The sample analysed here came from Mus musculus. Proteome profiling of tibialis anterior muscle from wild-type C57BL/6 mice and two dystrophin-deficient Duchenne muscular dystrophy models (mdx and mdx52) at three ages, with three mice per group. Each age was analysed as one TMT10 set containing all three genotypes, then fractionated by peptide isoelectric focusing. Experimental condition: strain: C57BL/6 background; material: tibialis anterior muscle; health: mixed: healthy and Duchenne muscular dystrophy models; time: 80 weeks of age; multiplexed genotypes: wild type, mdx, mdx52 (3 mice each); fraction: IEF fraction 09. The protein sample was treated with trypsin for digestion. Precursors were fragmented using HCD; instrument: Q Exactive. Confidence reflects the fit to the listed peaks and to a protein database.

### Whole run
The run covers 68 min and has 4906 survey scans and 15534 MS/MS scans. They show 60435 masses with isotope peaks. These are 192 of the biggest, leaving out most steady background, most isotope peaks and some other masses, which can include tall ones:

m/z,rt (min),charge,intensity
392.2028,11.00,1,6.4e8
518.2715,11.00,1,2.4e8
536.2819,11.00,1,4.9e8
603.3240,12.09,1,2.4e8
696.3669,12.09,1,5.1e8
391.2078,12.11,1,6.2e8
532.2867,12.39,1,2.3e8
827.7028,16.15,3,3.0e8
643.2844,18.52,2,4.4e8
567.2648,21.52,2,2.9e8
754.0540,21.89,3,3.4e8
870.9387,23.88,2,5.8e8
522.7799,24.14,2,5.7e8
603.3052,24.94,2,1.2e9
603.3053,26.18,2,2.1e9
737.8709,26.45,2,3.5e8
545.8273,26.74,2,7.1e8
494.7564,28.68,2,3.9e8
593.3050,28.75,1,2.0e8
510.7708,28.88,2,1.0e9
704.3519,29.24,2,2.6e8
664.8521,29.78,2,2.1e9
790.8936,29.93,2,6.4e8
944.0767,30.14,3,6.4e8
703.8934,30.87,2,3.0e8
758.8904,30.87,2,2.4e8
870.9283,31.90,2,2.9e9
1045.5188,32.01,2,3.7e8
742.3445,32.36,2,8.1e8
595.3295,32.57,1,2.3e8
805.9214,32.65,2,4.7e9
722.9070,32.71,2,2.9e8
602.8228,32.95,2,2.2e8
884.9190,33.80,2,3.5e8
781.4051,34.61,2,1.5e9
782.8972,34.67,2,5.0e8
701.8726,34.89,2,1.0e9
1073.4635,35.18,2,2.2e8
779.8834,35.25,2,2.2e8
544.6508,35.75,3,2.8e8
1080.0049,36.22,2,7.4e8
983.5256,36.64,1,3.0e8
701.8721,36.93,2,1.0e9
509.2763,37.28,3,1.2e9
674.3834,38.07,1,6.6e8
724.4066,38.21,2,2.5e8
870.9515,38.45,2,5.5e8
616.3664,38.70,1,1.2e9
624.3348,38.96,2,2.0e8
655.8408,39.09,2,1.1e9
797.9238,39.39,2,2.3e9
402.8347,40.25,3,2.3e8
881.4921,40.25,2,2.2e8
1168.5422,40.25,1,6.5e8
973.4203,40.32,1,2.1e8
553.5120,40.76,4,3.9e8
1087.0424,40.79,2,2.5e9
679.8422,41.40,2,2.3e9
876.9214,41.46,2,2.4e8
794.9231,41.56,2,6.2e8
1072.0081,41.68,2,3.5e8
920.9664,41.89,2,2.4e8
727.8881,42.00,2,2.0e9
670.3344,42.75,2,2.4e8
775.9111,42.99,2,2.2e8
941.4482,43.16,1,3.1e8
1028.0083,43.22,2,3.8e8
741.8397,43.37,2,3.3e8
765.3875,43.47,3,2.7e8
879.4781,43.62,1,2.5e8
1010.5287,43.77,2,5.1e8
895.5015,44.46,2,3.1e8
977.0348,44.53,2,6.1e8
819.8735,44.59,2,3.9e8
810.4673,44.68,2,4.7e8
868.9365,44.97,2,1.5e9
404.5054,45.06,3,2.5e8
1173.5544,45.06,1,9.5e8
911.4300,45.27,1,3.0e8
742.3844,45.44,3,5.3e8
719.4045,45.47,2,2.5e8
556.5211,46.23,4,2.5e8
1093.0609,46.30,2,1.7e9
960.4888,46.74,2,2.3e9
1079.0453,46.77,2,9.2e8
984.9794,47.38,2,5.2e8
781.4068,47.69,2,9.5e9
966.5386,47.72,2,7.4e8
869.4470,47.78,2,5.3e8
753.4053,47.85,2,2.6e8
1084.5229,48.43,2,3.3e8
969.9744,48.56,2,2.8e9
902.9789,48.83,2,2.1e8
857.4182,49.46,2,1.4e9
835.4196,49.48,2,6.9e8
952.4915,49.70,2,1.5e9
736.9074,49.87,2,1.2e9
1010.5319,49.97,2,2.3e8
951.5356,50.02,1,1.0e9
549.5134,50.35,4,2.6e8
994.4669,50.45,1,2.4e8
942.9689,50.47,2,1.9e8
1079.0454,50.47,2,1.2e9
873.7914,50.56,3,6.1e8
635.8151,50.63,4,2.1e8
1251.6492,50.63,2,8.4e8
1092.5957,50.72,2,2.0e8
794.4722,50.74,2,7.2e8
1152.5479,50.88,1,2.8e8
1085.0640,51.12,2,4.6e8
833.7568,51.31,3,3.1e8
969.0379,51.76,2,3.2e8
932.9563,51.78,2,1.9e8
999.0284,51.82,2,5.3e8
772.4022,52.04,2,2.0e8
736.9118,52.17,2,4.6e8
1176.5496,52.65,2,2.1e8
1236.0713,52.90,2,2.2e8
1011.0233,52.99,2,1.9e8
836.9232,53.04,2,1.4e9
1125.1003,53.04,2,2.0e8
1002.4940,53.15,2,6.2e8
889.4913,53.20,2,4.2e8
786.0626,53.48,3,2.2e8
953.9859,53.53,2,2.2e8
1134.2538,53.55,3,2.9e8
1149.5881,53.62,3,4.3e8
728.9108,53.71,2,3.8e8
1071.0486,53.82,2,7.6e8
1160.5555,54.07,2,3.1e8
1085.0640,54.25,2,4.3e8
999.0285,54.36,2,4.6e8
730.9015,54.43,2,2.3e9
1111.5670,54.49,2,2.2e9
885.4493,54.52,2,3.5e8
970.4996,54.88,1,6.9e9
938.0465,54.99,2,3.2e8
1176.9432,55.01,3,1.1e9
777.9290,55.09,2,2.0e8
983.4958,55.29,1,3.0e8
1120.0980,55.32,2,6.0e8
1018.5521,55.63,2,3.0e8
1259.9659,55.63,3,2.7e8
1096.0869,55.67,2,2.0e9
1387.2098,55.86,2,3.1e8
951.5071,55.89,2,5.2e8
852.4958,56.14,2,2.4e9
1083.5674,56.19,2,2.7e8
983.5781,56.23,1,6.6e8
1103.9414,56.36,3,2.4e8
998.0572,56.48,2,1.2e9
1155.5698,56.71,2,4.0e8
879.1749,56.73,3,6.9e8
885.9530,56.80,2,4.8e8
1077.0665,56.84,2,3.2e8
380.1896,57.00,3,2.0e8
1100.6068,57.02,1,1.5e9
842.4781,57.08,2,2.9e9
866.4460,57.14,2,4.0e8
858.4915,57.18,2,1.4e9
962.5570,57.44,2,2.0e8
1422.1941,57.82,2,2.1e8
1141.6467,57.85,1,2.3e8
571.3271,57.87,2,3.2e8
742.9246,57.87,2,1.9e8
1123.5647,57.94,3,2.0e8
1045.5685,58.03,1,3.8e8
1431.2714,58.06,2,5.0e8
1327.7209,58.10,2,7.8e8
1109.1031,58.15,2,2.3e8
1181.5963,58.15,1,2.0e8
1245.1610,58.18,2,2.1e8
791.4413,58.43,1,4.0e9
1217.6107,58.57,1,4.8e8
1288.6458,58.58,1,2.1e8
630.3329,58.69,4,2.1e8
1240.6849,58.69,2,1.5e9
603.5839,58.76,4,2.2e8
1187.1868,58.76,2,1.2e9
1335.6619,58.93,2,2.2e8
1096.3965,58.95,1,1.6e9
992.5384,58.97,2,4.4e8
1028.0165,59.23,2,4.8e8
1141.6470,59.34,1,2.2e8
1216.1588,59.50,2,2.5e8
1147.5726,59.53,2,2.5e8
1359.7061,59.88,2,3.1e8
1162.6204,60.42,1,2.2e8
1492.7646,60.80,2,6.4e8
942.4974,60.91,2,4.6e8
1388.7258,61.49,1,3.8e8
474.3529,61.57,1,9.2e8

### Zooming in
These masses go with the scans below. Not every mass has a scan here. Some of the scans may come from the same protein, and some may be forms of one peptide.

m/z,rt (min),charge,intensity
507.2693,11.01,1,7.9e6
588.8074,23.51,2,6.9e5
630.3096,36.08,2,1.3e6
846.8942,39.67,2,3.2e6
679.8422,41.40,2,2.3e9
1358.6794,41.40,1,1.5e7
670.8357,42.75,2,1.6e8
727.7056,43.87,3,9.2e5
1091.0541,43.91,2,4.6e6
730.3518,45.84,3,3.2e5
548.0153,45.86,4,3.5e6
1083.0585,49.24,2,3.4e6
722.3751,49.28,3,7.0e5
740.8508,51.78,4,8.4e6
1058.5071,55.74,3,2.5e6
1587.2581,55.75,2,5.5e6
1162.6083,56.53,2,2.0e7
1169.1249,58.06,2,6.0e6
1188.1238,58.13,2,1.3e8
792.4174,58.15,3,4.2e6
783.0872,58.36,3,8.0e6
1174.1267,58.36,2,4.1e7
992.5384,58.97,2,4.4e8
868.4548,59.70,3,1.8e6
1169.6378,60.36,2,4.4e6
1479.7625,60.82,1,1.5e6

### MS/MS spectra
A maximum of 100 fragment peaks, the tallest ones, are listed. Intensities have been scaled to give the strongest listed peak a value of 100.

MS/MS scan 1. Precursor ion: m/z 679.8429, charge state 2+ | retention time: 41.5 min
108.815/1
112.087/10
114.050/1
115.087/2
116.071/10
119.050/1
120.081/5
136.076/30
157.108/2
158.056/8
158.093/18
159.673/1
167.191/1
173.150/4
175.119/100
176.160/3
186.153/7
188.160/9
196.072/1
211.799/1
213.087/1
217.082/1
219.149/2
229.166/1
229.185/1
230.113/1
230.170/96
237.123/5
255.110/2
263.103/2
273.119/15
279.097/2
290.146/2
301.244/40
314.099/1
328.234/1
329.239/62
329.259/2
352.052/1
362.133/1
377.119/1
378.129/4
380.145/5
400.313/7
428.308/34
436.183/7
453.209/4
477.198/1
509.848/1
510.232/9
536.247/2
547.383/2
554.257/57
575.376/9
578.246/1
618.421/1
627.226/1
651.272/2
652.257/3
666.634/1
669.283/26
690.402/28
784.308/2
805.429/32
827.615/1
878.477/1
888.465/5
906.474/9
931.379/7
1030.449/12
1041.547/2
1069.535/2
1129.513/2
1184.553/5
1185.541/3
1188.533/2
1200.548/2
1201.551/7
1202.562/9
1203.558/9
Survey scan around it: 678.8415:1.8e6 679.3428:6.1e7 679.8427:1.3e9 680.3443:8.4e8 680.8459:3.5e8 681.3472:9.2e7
Sequence: [+229.1629]-VVFDDTYDR (high, 99%)
Source protein: Carbonic anhydrase 3 (Ca3, P16015)
Interpreted peaks:
y1: 175.119
intact tag: 230.170
b1: 329.239
y4: 554.257
a1: 301.244
b2: 428.308
b5: 805.429
Y immonium: 136.076
b4: 690.402
y5: 669.283
y1-NH3: 158.093
y2-NH3: 273.119
y8: 1030.449
R-NH3 immonium: 112.087
b6: 906.474
b3: 575.376
a2: 400.313
y3-NH3: 436.183
y7: 931.379
internal-DTY: 380.145
F immonium: 120.081
b6-H2O: 888.465
y3: 453.209
internal-FDD: 378.129
y5-NH3: 652.257
y5-H2O: 651.272
internal-YD: 279.097
a3: 547.383
y2: 290.146
internal-FD: 263.103
a7: 1041.547
y6: 784.308
b7: 1069.535
y1-H2O: 157.108
y4-H2O: 536.247
internal-DTY-H2O: 362.133
internal-DT: 217.082
a6: 878.477
internal-VFDD: 477.198

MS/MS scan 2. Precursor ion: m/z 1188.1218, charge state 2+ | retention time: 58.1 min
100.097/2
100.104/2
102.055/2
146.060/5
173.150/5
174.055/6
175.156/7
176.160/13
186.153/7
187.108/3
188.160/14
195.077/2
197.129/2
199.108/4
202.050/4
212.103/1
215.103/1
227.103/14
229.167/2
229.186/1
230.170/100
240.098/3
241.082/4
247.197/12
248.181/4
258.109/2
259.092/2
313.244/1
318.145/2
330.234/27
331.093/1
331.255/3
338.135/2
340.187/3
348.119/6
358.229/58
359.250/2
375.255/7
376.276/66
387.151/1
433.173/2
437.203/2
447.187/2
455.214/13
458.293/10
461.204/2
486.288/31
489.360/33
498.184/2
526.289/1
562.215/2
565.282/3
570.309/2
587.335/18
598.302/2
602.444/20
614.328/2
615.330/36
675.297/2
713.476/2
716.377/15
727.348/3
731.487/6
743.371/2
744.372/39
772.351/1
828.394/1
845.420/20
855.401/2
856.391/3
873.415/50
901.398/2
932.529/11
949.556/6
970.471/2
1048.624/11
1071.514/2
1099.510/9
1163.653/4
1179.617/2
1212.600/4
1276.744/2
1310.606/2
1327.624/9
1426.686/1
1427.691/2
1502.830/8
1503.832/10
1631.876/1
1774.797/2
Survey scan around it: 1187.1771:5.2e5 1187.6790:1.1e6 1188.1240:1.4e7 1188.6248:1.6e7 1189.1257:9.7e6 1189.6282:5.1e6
Sequence: [+229.1629]-QQEEEPEIDVW[+31.9898]ELLK[+229.1629] (fairly high, 90%)
Source protein: Myosin-binding protein C, slow-type (Mybpc1, Q6P6L5)
Interpreted peaks:
intact tag: 230.170
y1: 376.276
b1: 358.229
b5: 873.415
b4: 744.372
b3: 615.330
y2: 489.360
b2: 486.288
a1: 330.234
y3: 602.444
a5: 845.420
a3: 587.335
a4: 716.377
internal-EP: 227.103
internal-PEID: 455.214
y5-NH3: 932.529
y6: 1048.624
y10+i: 1503.832
a2: 458.293
b9: 1327.624
b7: 1099.510
y10: 1502.830
internal-W[+31.9898]E: 348.119
y4: 731.487
y5: 949.556
internal-EP-CO: 199.108
y7: 1163.653
internal-EE-H2O: 241.082
b8: 1212.600
internal-PEI: 340.187
internal-DV-CO: 187.108
b5-NH3: 856.391
internal-QE-H2O: 240.098
b4-NH3: 727.348
y8: 1276.744
a7: 1071.514
internal-VW[+31.9898]: 318.145
prec-NH3²⁺: 1179.617
internal-W[+31.9898]EL: 461.204
internal-DVW[+31.9898]: 433.173
b9-NH3: 1310.606
internal-QE: 258.109
y4-H2O: 713.476
b10+i: 1427.691
y1-NH3: 359.250
internal-DVW[+31.9898]E: 562.215
b5-H2O: 855.401
b3-NH3: 598.302
E immonium: 102.055
b6: 970.471
internal-EE: 259.092
internal-VW[+31.9898]E: 447.187
internal-QEE: 387.151
b10: 1426.686
internal-PEIDVW[+31.9898]: 772.351
internal-DV: 215.103
y11: 1631.876

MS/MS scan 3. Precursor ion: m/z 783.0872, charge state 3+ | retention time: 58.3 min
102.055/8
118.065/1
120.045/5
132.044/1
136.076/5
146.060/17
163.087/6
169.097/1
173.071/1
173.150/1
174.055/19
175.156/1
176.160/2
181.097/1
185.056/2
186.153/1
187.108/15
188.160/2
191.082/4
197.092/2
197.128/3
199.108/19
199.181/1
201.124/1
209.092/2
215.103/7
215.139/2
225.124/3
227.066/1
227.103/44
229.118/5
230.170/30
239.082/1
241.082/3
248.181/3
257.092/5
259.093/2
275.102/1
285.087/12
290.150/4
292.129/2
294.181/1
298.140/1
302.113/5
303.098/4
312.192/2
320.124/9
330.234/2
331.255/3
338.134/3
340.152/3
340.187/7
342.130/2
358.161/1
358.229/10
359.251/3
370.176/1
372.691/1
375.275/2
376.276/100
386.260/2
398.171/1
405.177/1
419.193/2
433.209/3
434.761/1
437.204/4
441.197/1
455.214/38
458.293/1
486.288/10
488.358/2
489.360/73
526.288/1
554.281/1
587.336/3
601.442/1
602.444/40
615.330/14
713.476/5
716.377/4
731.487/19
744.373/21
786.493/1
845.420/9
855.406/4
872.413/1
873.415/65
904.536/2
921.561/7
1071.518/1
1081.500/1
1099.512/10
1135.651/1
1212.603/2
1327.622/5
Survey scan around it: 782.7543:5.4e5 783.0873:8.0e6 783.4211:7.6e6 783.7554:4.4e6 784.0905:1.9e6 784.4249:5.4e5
Against scan 2, the neutral mass is about 27.99 Da lighter. Recurring here: that scan's b5, b7, b8, b9, y1, y2, y3 and y4. Shifted by that mass: scan 2's y5 to 921.561, y7 to 1135.651.
Sequence: [+229.1629]-QQEEEPEIDVW[+3.9949]ELLK[+229.1629] (fairly high, 90%)
Source protein: Myosin-binding protein C, slow-type (Mybpc1, Q6P6L5)
Interpreted peaks:
y1: 376.276
y2: 489.360
b5: 873.415
internal-EP: 227.103
y3: 602.444
internal-PEID: 455.214
intact tag: 230.170
b4: 744.373
y4: 731.487
internal-EP-CO: 199.108
internal-DV-CO: 187.108
b3: 615.330
b7: 1099.512
b1: 358.229
b2: 486.288
a5: 845.420
internal-W[+3.9949]E: 320.124
E immonium: 102.055
internal-PEI: 340.187
internal-DV: 215.103
y5: 921.561
b9: 1327.622
y4-H2O: 713.476
internal-W[+3.9949]E-H2O: 302.113
internal-ID: 229.118
internal-VW[+3.9949]: 290.150
a4: 716.377
b5-H2O: 855.406
internal-W[+3.9949]EL: 433.209
y1-NH3: 359.251
internal-EE-H2O: 241.082
internal-EID-H2O: 340.152
a3: 587.336
y5-NH3: 904.536
a1: 330.234
internal-EP-H2O: 209.092
internal-VW[+3.9949]E: 419.193
internal-W[+3.9949]E-CO: 292.129
internal-EE: 259.093
b8: 1212.603
b7-H2O: 1081.500
internal-EID: 358.161
a2: 458.293
a7: 1071.518
internal-PEIDV: 554.281
internal-DVW[+3.9949]: 405.177
internal-ID-CO: 201.124
y7: 1135.651

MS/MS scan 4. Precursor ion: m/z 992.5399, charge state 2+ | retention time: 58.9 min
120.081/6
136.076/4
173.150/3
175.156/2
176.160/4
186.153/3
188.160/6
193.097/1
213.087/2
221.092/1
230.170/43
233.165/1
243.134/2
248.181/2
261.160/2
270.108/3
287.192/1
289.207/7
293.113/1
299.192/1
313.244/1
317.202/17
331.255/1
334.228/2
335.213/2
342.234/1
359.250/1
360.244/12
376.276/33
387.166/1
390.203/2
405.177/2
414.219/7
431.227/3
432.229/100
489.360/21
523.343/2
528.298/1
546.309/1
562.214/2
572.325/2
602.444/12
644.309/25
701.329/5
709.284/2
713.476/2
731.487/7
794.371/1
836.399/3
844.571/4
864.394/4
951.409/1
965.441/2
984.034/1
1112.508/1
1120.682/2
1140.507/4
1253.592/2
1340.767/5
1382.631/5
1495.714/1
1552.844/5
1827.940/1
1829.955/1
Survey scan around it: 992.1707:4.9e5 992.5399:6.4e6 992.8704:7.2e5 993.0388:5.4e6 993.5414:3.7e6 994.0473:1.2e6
Sequence: [+229.1629]-SDPDGYEFLEILK[+229.1629] (high, 99%)
Source protein: Calsequestrin-2 (Casq2, O09161)
Interpreted peaks:
b2: 432.229
intact tag: 230.170
y1: 376.276
b4: 644.309
y2: 489.360
b1: 317.202
y3: 602.444
a1: 289.207
b2-H2O: 414.219
y4: 731.487
F immonium: 120.081
b5: 701.329
b10: 1382.631
y9: 1340.767
y11: 1552.844
y5: 844.571
b8: 1140.507
b6: 864.394
Y immonium: 136.076
a6: 836.399
internal-PDG: 270.108
internal-PDGYE: 562.214
y7: 1120.682
internal-DP: 213.087
b9: 1253.592
y4-H2O: 713.476
internal-EFL: 390.203
internal-FL: 261.160
internal-LE: 243.134
internal-PDGYEF: 709.284
b11: 1495.714
y1-NH3: 359.250
internal-GY-CO: 193.097
a8: 1112.508
internal-FL-CO: 233.165
internal-GY: 221.092
internal-YE: 293.113

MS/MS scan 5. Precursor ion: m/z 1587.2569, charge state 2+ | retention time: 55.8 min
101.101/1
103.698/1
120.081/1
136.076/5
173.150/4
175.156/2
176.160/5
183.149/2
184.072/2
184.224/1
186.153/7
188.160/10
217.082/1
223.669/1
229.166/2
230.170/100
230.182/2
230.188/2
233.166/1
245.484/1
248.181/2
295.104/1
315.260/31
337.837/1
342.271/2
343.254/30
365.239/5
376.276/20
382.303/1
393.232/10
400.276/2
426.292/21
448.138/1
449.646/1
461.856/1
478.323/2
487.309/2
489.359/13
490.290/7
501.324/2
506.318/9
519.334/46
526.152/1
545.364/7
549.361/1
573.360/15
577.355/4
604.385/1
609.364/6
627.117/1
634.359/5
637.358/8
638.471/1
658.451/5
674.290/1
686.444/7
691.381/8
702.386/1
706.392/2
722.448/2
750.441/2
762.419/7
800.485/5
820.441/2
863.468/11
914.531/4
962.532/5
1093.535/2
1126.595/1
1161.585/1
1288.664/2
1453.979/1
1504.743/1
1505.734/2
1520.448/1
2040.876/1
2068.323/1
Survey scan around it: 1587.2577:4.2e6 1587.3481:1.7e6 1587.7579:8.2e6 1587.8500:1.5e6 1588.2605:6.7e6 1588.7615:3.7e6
Sequence: [+229.1629]-IM[+15.9949]FINNC[+57.0215]SLTDDSEYYVTAGDE[+14.0157]K[+229.1629] (fairly high, 90%)
Source protein: Myosin-binding protein C, slow-type (Mybpc1, Q6P6L5)
Interpreted peaks:
intact tag: 230.170
y2: 519.334
a1: 315.260
b1: 343.254
b2-CH4SO: 426.292
y1: 376.276
b3-CH4SO: 573.360
y6: 863.468
y4: 691.381
b3: 637.358
b4-CH4SO: 686.444
y5: 762.419
b2: 490.290
a3: 609.364
y3: 634.359
Y immonium: 136.076
y7: 962.532
b5-CH4SO: 800.485
b6-CH4SO: 914.531
b4: 750.441
y2-H2O: 501.324
y11+i: 1505.734
y9: 1288.664
a4: 722.448
F immonium: 120.081
b8-CH4SO: 1161.585
y11: 1504.743
internal-TD: 217.082

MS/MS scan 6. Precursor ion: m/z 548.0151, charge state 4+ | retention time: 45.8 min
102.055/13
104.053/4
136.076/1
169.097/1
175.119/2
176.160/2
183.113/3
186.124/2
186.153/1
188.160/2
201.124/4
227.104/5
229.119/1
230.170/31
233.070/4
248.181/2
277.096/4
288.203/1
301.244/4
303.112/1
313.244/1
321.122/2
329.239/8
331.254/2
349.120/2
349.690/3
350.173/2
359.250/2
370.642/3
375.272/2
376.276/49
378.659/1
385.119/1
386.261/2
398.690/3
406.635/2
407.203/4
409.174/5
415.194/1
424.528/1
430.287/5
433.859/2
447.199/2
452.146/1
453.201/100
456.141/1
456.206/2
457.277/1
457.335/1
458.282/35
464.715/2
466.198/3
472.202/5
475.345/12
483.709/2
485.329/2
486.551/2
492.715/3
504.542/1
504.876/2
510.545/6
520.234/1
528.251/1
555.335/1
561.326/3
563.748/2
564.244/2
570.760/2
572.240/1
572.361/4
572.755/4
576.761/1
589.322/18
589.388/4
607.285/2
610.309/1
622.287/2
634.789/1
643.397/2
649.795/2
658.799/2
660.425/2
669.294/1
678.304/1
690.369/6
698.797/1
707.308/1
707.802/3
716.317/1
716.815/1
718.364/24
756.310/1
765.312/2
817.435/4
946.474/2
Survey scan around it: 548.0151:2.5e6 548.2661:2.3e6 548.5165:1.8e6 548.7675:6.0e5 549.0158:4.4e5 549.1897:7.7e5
Sequence: [+229.1629]-VEMEVEVSEDDANVK[+229.1629] with a calcium ion in place of two protons (+37.947 Da); the site is not settled (fairly high, 90%)
Source protein: Myosin-binding protein C, slow-type (Mybpc1, Q6P6L5)
Interpreted peaks:
y1: 376.276
b2: 458.282
intact tag: 230.170
b4: 718.364
b3: 589.322
E immonium: 102.055
y2: 475.345
b1: 329.239
a4: 690.369
a2: 430.287
a1: 301.244
y3-NH3: 572.361
M immonium: 104.053
internal-EV-CO: 201.124
b5: 817.435
y3: 589.388
y8²⁺: 572.755
a3: 561.326
y4: 660.425
y9²⁺: 622.287
y6-NH3²⁺: 456.206
b6: 946.474
y8-NH3²⁺: 564.244
y8-H2O²⁺: 563.748
y1-NH3: 359.250
y6²⁺: 464.715
y4-NH3: 643.397
internal-EV: 229.119
y2-H2O: 457.335
y7-H2O²⁺: 520.234

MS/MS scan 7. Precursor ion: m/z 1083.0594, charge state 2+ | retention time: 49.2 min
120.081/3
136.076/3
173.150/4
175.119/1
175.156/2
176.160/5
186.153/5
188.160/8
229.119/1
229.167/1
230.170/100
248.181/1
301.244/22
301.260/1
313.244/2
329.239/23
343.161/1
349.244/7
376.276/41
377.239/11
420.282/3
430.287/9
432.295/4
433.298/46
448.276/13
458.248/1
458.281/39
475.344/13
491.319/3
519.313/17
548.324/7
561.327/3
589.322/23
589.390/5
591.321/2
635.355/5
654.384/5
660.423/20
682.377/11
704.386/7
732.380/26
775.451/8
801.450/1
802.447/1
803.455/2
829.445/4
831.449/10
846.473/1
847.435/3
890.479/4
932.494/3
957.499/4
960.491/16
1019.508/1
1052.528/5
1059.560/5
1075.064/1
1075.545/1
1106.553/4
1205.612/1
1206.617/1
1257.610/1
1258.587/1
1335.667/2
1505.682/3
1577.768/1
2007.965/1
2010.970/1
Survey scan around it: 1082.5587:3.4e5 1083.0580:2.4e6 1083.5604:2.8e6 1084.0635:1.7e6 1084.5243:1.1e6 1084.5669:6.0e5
Compared with scan 6, this peptide measures about 23.93 Da lighter. Shared peaks include scan 6's b1, b2, b3, y1, y2, y3 and y4.
Sequence: [+229.1629]-VEME[+14.0157]VEVSEDDANVK[+229.1629] (fairly high, 90%)
Source protein: Myosin-binding protein C, slow-type (Mybpc1, Q6P6L5)
Interpreted peaks:
intact tag: 230.170
y1: 376.276
b2: 458.281
b4: 732.380
b3: 589.322
b1: 329.239
a1: 301.244
y4: 660.423
b6: 960.491
y2: 475.344
b5: 831.449
a2: 430.287
y5: 775.451
a4: 704.386
b7: 1059.560
y3: 589.390
y6: 890.479
y8: 1106.553
a3: 561.327
b11: 1505.682
a6: 932.494
a5: 803.455
y9+i: 1206.617
y9: 1205.612
internal-VE: 229.119

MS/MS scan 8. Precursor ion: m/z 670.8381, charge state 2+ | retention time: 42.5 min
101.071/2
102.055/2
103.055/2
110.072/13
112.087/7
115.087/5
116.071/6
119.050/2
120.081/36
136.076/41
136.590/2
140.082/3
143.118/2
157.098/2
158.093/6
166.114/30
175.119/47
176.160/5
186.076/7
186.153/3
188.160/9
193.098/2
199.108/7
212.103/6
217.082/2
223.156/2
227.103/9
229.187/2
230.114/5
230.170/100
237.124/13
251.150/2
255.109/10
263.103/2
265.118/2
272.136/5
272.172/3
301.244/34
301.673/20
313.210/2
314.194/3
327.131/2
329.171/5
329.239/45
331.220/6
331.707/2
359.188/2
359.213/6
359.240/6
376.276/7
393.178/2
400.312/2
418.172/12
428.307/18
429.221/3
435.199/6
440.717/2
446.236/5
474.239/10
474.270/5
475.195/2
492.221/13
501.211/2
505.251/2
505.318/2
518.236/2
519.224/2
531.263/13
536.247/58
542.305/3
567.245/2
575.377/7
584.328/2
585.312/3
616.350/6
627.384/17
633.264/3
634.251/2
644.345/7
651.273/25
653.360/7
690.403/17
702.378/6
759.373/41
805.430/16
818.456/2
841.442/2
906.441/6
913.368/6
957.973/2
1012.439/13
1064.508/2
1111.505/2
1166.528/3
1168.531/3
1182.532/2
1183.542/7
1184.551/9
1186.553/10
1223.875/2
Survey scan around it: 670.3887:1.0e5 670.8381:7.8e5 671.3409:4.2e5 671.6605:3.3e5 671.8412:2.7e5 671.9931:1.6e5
Against scan 1, this peptide measures about 18.01 Da lighter. Shared peaks include scan 1's b1, b2, b3, b4, b5 and y1. Shifted by that mass: that scan's y2 to 272.136, y3 to 435.199, y4 to 536.247, y5 to 651.273, y7 to 913.368.
Sequence: [+229.1629]-VVFDDTYD[-18.0106]R (fairly high, 90%)
Source protein: Carbonic anhydrase 3 (Ca3, P16015)
Interpreted peaks:
intact tag: 230.170
y4: 536.247
y1: 175.119
b1: 329.239
Y immonium: 136.076
F immonium: 120.081
a1: 301.244
y5: 651.273
b2: 428.307
b4: 690.403
b5: 805.430
internal-TY-CO: 237.124
y8: 1012.439
y3-NH3: 418.172
y2-NH3: 255.109
b3: 575.377
R-NH3 immonium: 112.087
y3: 435.199
y1-NH3: 158.093
y7: 913.368
y2: 272.136
y5-H2O: 633.264
y5-NH3: 634.251
internal-TY: 265.118
a2: 400.312
internal-FD: 263.103
internal-DT: 217.082
y4-NH3: 519.224
y4-H2O: 518.236

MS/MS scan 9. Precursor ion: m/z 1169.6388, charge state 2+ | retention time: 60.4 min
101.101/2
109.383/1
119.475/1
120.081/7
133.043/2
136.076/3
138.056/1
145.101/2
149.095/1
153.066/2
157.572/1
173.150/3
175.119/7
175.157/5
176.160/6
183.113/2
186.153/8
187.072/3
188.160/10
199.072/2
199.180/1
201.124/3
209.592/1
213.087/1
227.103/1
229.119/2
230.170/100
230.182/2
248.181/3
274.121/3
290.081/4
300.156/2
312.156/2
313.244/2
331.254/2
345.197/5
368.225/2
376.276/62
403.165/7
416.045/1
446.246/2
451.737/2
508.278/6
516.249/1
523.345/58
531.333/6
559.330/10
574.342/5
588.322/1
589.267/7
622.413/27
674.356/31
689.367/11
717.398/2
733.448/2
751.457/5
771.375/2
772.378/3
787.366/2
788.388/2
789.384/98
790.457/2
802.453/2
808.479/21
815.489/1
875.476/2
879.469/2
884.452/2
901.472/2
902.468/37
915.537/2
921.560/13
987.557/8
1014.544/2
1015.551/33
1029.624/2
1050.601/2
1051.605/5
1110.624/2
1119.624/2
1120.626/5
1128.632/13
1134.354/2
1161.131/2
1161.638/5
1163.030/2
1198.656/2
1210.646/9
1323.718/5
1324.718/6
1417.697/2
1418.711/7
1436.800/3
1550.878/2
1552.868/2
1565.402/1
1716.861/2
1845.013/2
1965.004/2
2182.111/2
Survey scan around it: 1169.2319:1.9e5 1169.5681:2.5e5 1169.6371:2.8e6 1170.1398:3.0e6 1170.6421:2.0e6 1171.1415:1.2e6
Sequence: [+229.1629]-TK[+100.0160]DDIIIC[+57.0215]EIGEVFK[+229.1629] (fairly high, 90%)
Source protein: Sorting and assembly machinery component 50 homolog (Samm50, Q8BGH2)
Interpreted peaks:
intact tag: 230.170
b4: 789.384
y1: 376.276
y2: 523.345
b5: 902.468
b6: 1015.551
b3: 674.356
y3: 622.413
y5: 808.479
b7: 1128.632
y6: 921.560
b2: 559.330
y8: 1210.646
a6: 987.557
F immonium: 120.081
internal-IC[+57.0215]E: 403.165
a2: 531.333
y9+i: 1324.718
y9: 1323.718
y4: 751.457
prec-NH3²⁺+i: 1161.638
internal-C[+57.0215]E: 290.081
internal-GE: 187.072
internal-IC[+57.0215]: 274.121
y10: 1436.800
internal-DI-CO: 201.124
y7: 1050.601
b9: 1417.697
prec-NH3²⁺: 1161.131
b4-H2O: 771.375
b12: 1716.861
b7-H2O: 1110.624
b5-H2O: 884.452
y4-H2O: 733.448
internal-EIG: 300.156
internal-DI: 229.119
C(cam) immonium: 133.043
internal-IIC[+57.0215]E: 516.249

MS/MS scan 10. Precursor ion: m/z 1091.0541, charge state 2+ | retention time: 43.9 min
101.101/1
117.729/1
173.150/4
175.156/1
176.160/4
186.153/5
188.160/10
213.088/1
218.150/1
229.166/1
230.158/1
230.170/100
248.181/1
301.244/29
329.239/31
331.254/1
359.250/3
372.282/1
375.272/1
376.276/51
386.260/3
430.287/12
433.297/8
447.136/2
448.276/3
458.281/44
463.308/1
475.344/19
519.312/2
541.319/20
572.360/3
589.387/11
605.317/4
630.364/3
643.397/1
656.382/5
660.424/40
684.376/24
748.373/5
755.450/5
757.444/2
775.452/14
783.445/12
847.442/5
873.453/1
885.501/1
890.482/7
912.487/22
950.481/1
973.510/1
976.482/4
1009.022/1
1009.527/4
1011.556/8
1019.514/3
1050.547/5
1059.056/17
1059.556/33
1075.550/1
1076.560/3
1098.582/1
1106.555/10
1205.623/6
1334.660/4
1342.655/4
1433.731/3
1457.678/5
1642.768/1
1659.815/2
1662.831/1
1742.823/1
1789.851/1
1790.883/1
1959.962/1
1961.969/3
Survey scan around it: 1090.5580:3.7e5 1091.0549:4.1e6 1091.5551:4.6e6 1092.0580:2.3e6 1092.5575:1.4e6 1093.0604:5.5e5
Against scan 7, this peptide measures about 15.99 Da heavier. The peaks in common include that scan's y1, y2, y3, y4, y5, y6, y8 and y9. Shifted by that mass: that scan's b3 to 605.317, b4 to 748.373, b5 to 847.442, b6 to 976.482, b7 to 1075.550.
Sequence: [+229.1629]-VEM[+15.9949]E[+14.0157]VEVSEDDANVK[+229.1629] (fairly high, 90%)
Source protein: Myosin-binding protein C, slow-type (Mybpc1, Q6P6L5)
Interpreted peaks:
intact tag: 230.170
y1: 376.276
b2: 458.281
y4: 660.424
prec-CH4SO²⁺+i: 1059.556
b1: 329.239
a1: 301.244
b4-CH4SO: 684.376
b6-CH4SO: 912.487
b3-CH4SO: 541.319
y2: 475.344
prec-CH4SO²⁺: 1059.056
y5: 775.452
b5-CH4SO: 783.445
a2: 430.287
y3: 589.387
y8: 1106.555
b7-CH4SO: 1011.556
y6: 890.482
y9: 1205.623
b4: 748.373
b11-CH4SO: 1457.678
b5: 847.442
b6: 976.482
y10: 1334.660
b3: 605.317
b10-CH4SO: 1342.655
y7: 1019.514
y11: 1433.731
y3-NH3: 572.360
y1-NH3: 359.250
y5-H2O: 757.444
internal-SEDD: 447.136
b8-CH4SO: 1098.582
b13-CH4SO: 1642.768
y6-NH3: 873.453
y4-NH3: 643.397
b7: 1075.550

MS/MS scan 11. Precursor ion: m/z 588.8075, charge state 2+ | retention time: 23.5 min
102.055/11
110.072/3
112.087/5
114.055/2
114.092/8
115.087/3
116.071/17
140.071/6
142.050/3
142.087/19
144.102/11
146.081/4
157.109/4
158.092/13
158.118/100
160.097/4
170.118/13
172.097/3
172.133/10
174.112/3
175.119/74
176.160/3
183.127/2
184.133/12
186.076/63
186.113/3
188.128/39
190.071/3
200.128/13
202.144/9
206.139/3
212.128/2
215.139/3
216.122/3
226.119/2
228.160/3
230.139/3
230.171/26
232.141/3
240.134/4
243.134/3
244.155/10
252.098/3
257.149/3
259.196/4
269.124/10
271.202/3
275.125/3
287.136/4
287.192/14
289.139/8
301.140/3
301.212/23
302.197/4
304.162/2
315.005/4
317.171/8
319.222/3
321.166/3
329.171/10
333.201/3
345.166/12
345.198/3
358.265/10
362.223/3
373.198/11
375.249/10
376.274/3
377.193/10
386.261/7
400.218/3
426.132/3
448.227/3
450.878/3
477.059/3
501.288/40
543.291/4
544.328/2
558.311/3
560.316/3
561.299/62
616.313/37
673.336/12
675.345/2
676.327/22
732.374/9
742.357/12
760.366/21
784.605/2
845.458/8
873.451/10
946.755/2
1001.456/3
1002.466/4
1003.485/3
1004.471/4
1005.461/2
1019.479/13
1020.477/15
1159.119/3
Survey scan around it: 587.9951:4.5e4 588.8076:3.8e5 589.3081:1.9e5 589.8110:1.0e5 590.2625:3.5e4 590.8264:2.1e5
Sequence: [+229.1629]-GVDDGSLER (high, 99%)
Source protein: DENN domain-containing protein 5B (Dennd5b, A2RSQ0)
Interpreted peaks:
y1: 175.119
y5: 561.299
b3: 501.288
b4: 616.313
intact tag: 230.171
y6: 676.327
b6: 760.366
b1: 287.192
y1-NH3: 158.092
b5: 673.336
b6-H2O: 742.357
E immonium: 102.055
b7: 873.451
a2: 358.265
a6: 732.374
a7: 845.458
b2: 386.261
R-NH3 immonium: 112.087
y5-H2O: 543.291
y1-H2O: 157.109
y2-NH3: 287.136
a1: 259.196
y3-NH3: 400.218
y2: 304.162

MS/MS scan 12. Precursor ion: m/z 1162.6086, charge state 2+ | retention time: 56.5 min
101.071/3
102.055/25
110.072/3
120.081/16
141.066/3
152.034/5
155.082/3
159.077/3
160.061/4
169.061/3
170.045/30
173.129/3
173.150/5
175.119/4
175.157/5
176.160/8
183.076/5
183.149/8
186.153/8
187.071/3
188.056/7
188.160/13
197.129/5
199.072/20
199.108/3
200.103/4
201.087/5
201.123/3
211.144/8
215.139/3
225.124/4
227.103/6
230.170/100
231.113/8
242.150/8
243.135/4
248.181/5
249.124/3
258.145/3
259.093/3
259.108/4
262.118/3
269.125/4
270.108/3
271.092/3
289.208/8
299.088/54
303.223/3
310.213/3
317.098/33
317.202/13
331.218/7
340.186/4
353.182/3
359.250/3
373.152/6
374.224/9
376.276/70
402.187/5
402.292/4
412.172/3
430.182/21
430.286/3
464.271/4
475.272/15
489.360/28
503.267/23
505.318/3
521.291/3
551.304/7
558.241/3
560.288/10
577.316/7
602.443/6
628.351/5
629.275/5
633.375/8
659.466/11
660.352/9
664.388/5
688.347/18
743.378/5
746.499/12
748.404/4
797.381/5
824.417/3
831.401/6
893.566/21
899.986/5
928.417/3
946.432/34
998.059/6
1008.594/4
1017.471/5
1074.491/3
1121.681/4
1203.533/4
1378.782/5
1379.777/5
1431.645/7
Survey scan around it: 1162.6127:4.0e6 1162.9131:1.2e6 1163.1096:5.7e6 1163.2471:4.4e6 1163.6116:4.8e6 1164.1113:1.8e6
Sequence: [+229.1629]-SGEGQE[+14.0157]DAGELDFSGLLK[+229.1629] (fairly high, 90%)
Source protein: Myosin-binding protein C, slow-type (Mybpc1, Q6P6L5)
Interpreted peaks:
intact tag: 230.170
y1: 376.276
b7: 946.432
y2: 489.360
E immonium: 102.055
b3: 503.267
y6: 893.566
b5: 688.347
F immonium: 120.081
a3: 475.272
b1: 317.202
y5: 746.499
y4: 659.466
b4: 560.288
b2: 374.224
a5: 660.352
a1: 289.208
b12: 1431.645
y3: 602.443
b6: 831.401
b8: 1017.471
y11+i: 1379.777
y11: 1378.782
y7: 1008.594
b10: 1203.533
y8: 1121.681
internal-SGL: 258.145
y1-NH3: 359.250
Q immonium: 101.071
b7-H2O: 928.417
b9: 1074.491

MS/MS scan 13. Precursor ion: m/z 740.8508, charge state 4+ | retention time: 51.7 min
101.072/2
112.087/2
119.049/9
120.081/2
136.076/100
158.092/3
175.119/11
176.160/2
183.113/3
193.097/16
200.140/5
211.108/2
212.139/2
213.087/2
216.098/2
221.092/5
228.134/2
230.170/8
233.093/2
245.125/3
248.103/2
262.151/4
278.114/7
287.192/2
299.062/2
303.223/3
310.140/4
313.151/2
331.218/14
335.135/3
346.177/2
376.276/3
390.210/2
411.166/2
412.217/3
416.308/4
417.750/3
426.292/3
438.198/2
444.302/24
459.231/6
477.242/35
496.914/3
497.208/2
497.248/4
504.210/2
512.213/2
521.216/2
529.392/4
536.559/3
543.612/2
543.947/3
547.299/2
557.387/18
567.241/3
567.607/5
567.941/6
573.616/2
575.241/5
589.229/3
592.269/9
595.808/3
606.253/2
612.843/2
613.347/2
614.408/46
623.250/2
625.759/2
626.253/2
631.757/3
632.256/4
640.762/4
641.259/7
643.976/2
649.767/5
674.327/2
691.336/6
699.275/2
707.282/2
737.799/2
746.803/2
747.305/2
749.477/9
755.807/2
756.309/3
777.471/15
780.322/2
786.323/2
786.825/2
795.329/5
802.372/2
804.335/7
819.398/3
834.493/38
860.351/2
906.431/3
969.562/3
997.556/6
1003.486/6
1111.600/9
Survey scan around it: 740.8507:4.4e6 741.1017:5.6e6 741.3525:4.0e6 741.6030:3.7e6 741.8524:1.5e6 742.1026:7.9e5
Sequence: [+229.1629]-TLLGYGYNIEPPDQEPSQVDSQSR and a calcium ion in place of two protons (+37.947 Da), position not fixed by the fragments (fairly high, 90%)
Source protein: Ryanodine receptor 1 (Ryr1, E9PZQ0)
Interpreted peaks:
Y immonium: 136.076
b4: 614.408
b6: 834.493
y4: 477.242
b2: 444.302
b3: 557.387
internal-GY-CO: 193.097
b5: 777.471
b1: 331.218
y1: 175.119
y5: 592.269
b8: 1111.600
a5: 749.477
intact tag: 230.170
internal-YN: 278.114
y11-NH3²⁺: 641.259
y14²⁺: 804.335
b7: 997.556
y4-H2O: 459.231
y9: 1003.486
y6: 691.336
y14-H2O²⁺: 795.329
internal-GY: 221.092
y11²⁺: 649.767
y5-NH3: 575.241
internal-NI-CO: 200.140
y2: 262.151
internal-PPD: 310.140
y11-H2O²⁺: 640.762
a3: 529.392
a2: 416.308
internal-GYN: 335.135
a1: 303.223
a7: 969.562
y13²⁺+i: 756.309
y1-NH3: 158.092
y8: 906.431
internal-PSQV: 412.217
y2-NH3: 245.125
b2-H2O: 426.292
y7: 819.398
y13-H2O²⁺+i: 747.305
y13²⁺: 755.807
R-NH3 immonium: 112.087
y12²⁺: 707.282
internal-NI: 228.134
y13-H2O²⁺: 746.803
internal-PSQ: 313.151
internal-SQ: 216.098
y15-NH3²⁺: 860.351
Q immonium: 101.072
internal-PPDQ: 438.198
internal-PD: 213.087
y3: 390.210
y7-NH3: 802.372

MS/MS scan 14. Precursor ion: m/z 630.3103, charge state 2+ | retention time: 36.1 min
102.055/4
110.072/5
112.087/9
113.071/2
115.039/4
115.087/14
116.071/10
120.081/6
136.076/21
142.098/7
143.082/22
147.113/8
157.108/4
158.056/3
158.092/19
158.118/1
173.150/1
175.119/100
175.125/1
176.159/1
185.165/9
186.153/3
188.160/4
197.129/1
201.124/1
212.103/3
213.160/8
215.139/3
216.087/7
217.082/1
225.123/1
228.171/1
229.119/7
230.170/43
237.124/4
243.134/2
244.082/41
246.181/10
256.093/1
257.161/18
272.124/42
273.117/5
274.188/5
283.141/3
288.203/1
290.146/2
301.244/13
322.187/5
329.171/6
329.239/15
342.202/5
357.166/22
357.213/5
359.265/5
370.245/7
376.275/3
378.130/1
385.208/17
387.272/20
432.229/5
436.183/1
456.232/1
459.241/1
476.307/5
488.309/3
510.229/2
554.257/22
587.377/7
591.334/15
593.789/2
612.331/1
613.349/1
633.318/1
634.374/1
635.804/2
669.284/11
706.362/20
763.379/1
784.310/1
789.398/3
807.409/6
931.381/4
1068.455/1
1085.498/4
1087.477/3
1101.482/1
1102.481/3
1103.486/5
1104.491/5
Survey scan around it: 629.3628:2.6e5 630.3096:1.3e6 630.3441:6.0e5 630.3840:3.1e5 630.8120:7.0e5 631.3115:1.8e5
Compared with scan 1, this peptide measures about 99.07 Da lighter. The peaks in common include that scan's b1, y1, y2, y4, y5, y6 and y7. Shifted by that mass: that scan's b3 to 476.307 (b2 here), b4 to 591.334 (b3 here), b5 to 706.362 (b4 here), b6 to 807.409 (b5 here).
Sequence: [+229.1629]-VFDDTYDR (high, 99%)
Source protein: Carbonic anhydrase 3 (Ca3, P16015)
Interpreted peaks:
y1: 175.119
intact tag: 230.170
y4: 554.257
Y immonium: 136.076
b4: 706.362
y1-NH3: 158.092
b1: 329.239
b3: 591.334
a1: 301.244
y5: 669.284
R-NH3 immonium: 112.087
b5: 807.409
F immonium: 120.081
y2-NH3: 273.117
b2: 476.307
b7: 1085.498
y7: 931.381
y1-H2O: 157.108
b5-H2O: 789.398
y2: 290.146
y3-NH3: 436.183
y6: 784.310
internal-FDD: 378.130

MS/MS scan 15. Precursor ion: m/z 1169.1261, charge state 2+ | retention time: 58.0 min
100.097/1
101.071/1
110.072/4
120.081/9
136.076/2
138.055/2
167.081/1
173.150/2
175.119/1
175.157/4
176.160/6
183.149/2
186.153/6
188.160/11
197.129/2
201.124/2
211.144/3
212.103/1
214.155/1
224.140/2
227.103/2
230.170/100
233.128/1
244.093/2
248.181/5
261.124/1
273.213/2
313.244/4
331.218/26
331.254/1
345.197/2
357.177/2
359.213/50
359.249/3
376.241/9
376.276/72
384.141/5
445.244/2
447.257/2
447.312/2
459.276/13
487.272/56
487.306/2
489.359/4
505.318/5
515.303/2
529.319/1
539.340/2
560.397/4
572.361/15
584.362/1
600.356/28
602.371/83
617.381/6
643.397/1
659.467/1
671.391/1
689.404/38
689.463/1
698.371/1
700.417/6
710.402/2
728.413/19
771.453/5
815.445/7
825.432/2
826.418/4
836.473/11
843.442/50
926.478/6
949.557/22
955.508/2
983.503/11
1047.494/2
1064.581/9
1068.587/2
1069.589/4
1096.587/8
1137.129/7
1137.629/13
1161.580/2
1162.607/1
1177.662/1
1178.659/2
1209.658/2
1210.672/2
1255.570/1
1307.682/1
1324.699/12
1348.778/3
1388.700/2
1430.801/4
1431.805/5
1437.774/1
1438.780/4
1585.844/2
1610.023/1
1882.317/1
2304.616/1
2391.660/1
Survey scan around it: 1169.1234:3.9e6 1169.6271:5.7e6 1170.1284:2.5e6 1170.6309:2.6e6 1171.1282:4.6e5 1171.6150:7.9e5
Sequence: [+229.1629]-EQLQDM[+15.9949]GLIDLFSPEK[+229.1629] (high, 99%)
Source protein: Antithrombin-III (Serpinc1, P32261)
Interpreted peaks:
intact tag: 230.170
y3: 602.371
y1: 376.276
b2: 487.272
b1: 359.213
b5: 843.442
y4: 689.404
b3: 600.356
a1: 331.218
y6: 949.557
b4: 728.413
a3: 572.361
prec-CH4SO²⁺+i: 1137.629
a2: 459.276
b10-CH4SO: 1324.699
y5: 836.473
b7-CH4SO: 983.503
y7: 1064.581
F immonium: 120.081
b8-CH4SO: 1096.587
prec-CH4SO²⁺: 1137.129
a5: 815.445
b6-CH4SO: 926.478
a4: 700.417
y11-CH4SO+i: 1431.805
y2: 505.318
y11-CH4SO: 1430.801
b5-NH3: 826.418
y1-NH3: 359.249
internal-LFSP: 445.244
b7: 1047.494
internal-LQD: 357.177
internal-PE: 227.103
y2-H2O: 487.306
b10: 1388.700
internal-QD: 244.093
b5-H2O: 825.432
b4-H2O: 710.402
y8: 1177.662
b11-CH4SO: 1437.774
Q immonium: 101.071
y4-H2O: 671.391
y3-H2O: 584.362

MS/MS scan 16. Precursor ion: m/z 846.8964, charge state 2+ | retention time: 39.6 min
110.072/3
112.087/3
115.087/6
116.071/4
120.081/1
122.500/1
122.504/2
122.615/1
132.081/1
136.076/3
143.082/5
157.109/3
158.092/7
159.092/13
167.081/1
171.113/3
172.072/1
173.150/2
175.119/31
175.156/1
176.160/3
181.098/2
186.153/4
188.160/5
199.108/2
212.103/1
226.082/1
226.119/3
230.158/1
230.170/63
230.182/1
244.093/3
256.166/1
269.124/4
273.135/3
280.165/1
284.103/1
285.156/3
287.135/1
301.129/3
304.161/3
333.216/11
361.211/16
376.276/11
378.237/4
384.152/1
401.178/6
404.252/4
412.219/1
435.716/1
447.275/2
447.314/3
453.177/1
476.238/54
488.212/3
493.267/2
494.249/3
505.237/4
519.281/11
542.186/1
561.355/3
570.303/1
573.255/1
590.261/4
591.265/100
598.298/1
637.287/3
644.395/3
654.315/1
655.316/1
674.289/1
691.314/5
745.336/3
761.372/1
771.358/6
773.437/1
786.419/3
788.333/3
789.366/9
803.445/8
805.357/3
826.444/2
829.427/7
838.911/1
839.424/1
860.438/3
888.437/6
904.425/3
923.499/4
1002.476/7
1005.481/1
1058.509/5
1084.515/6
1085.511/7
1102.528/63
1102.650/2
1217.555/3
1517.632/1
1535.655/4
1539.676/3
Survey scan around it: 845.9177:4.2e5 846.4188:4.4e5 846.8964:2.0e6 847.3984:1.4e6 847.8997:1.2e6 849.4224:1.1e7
Sequence: [+229.1629]-MDDPTVNWSNER (high, 99%)
Source protein: Eukaryotic peptide chain release factor GTP-binding subunit ERF3A (Gspt1, Q8R050)
Interpreted peaks:
b3: 591.265
intact tag: 230.170
y9: 1102.528
b2: 476.238
y1: 175.119
b1: 361.211
W immonium: 159.092
a1: 333.216
b5: 789.366
y1-NH3: 158.092
y9-NH3: 1085.511
b7: 1002.476
y3-NH3: 401.178
b6: 888.437
b5-H2O: 771.358
y9-H2O: 1084.515
y5: 691.314
y4: 505.237
internal-NW: 301.129
y6-NH3: 788.333
R-NH3 immonium: 112.087
internal-PT-CO: 171.113
y6: 805.357
y2: 304.161
y7: 904.425
internal-NE: 244.093
y1-H2O: 157.109
a6: 860.438
y10: 1217.555
internal-NW-CO: 273.135
y4-NH3: 488.212
internal-PT-H2O: 181.098
internal-PT: 199.108
internal-PTVNW: 598.298
y2-NH3: 287.135
internal-PTVN: 412.219
y5-NH3: 674.289
internal-NE-H2O: 226.082
y8: 1005.481
a5: 761.372
b3-H2O: 573.255

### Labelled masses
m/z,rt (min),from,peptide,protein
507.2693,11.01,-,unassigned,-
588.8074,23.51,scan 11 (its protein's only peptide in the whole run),[+229.1629]-GVDDGSLER,Dennd5b (rests on one peptide)
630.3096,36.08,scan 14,[+229.1629]-VFDDTYDR,Ca3
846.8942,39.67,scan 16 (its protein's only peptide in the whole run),[+229.1629]-MDDPTVNWSNER,Gspt1 (rests on one peptide)
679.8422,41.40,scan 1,[+229.1629]-VVFDDTYDR,Ca3
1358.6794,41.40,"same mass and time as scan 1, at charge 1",[+229.1629]-VVFDDTYDR,Ca3
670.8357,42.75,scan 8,[+229.1629]-VVFDDTYD[-18.0106]R,Ca3
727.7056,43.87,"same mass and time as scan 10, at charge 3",[+229.1629]-VEM[+15.9949]E[+14.0157]VEVSEDDANVK[+229.1629],Mybpc1
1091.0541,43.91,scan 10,[+229.1629]-VEM[+15.9949]E[+14.0157]VEVSEDDANVK[+229.1629],Mybpc1
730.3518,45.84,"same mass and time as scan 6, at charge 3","[+229.1629]-VEMEVEVSEDDANVK[+229.1629], carrying a calcium ion in place of two protons (+37.947 Da) at an undetermined site",Mybpc1
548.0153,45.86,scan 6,[+229.1629]-VEMEVEVSEDDANVK[+229.1629] with a calcium ion in place of two protons (+37.947 Da); the site is not settled,Mybpc1
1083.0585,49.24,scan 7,[+229.1629]-VEME[+14.0157]VEVSEDDANVK[+229.1629],Mybpc1
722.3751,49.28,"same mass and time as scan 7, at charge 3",[+229.1629]-VEME[+14.0157]VEVSEDDANVK[+229.1629],Mybpc1
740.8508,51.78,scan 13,[+229.1629]-TLLGYGYNIEPPDQEPSQVDSQSR with a calcium ion in place of two protons (+37.947 Da) (unlocalised),Ryr1
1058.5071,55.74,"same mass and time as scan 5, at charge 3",[+229.1629]-IM[+15.9949]FINNC[+57.0215]SLTDDSEYYVTAGDE[+14.0157]K[+229.1629],Mybpc1
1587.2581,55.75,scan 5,[+229.1629]-IM[+15.9949]FINNC[+57.0215]SLTDDSEYYVTAGDE[+14.0157]K[+229.1629],Mybpc1
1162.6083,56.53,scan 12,[+229.1629]-SGEGQE[+14.0157]DAGELDFSGLLK[+229.1629],Mybpc1
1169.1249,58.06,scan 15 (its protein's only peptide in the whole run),[+229.1629]-EQLQDM[+15.9949]GLIDLFSPEK[+229.1629],Serpinc1 (rests on one peptide)
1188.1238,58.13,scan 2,[+229.1629]-QQEEEPEIDVW[+31.9898]ELLK[+229.1629],Mybpc1
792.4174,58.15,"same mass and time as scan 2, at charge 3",[+229.1629]-QQEEEPEIDVW[+31.9898]ELLK[+229.1629],Mybpc1
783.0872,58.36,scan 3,[+229.1629]-QQEEEPEIDVW[+3.9949]ELLK[+229.1629],Mybpc1
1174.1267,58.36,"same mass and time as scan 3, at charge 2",[+229.1629]-QQEEEPEIDVW[+3.9949]ELLK[+229.1629],Mybpc1
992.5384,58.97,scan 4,[+229.1629]-SDPDGYEFLEILK[+229.1629],Casq2
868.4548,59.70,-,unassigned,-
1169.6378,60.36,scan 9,[+229.1629]-TK[+100.0160]DDIIIC[+57.0215]EIGEVFK[+229.1629],Samm50
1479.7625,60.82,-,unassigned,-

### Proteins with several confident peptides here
- Scans 1, 8 and 14: 2 peptides of Carbonic anhydrase 3 (Ca3, P16015). These scans cover residues 68-76 of its 260 residues.
- Scans 2, 3, 5, 6, 7, 10 and 12: 4 peptides of Myosin-binding protein C, slow-type (Mybpc1, Q6P6L5). These scans cover residues 179-196, 202-216, 309-331 and 360-374 of its 1124 residues.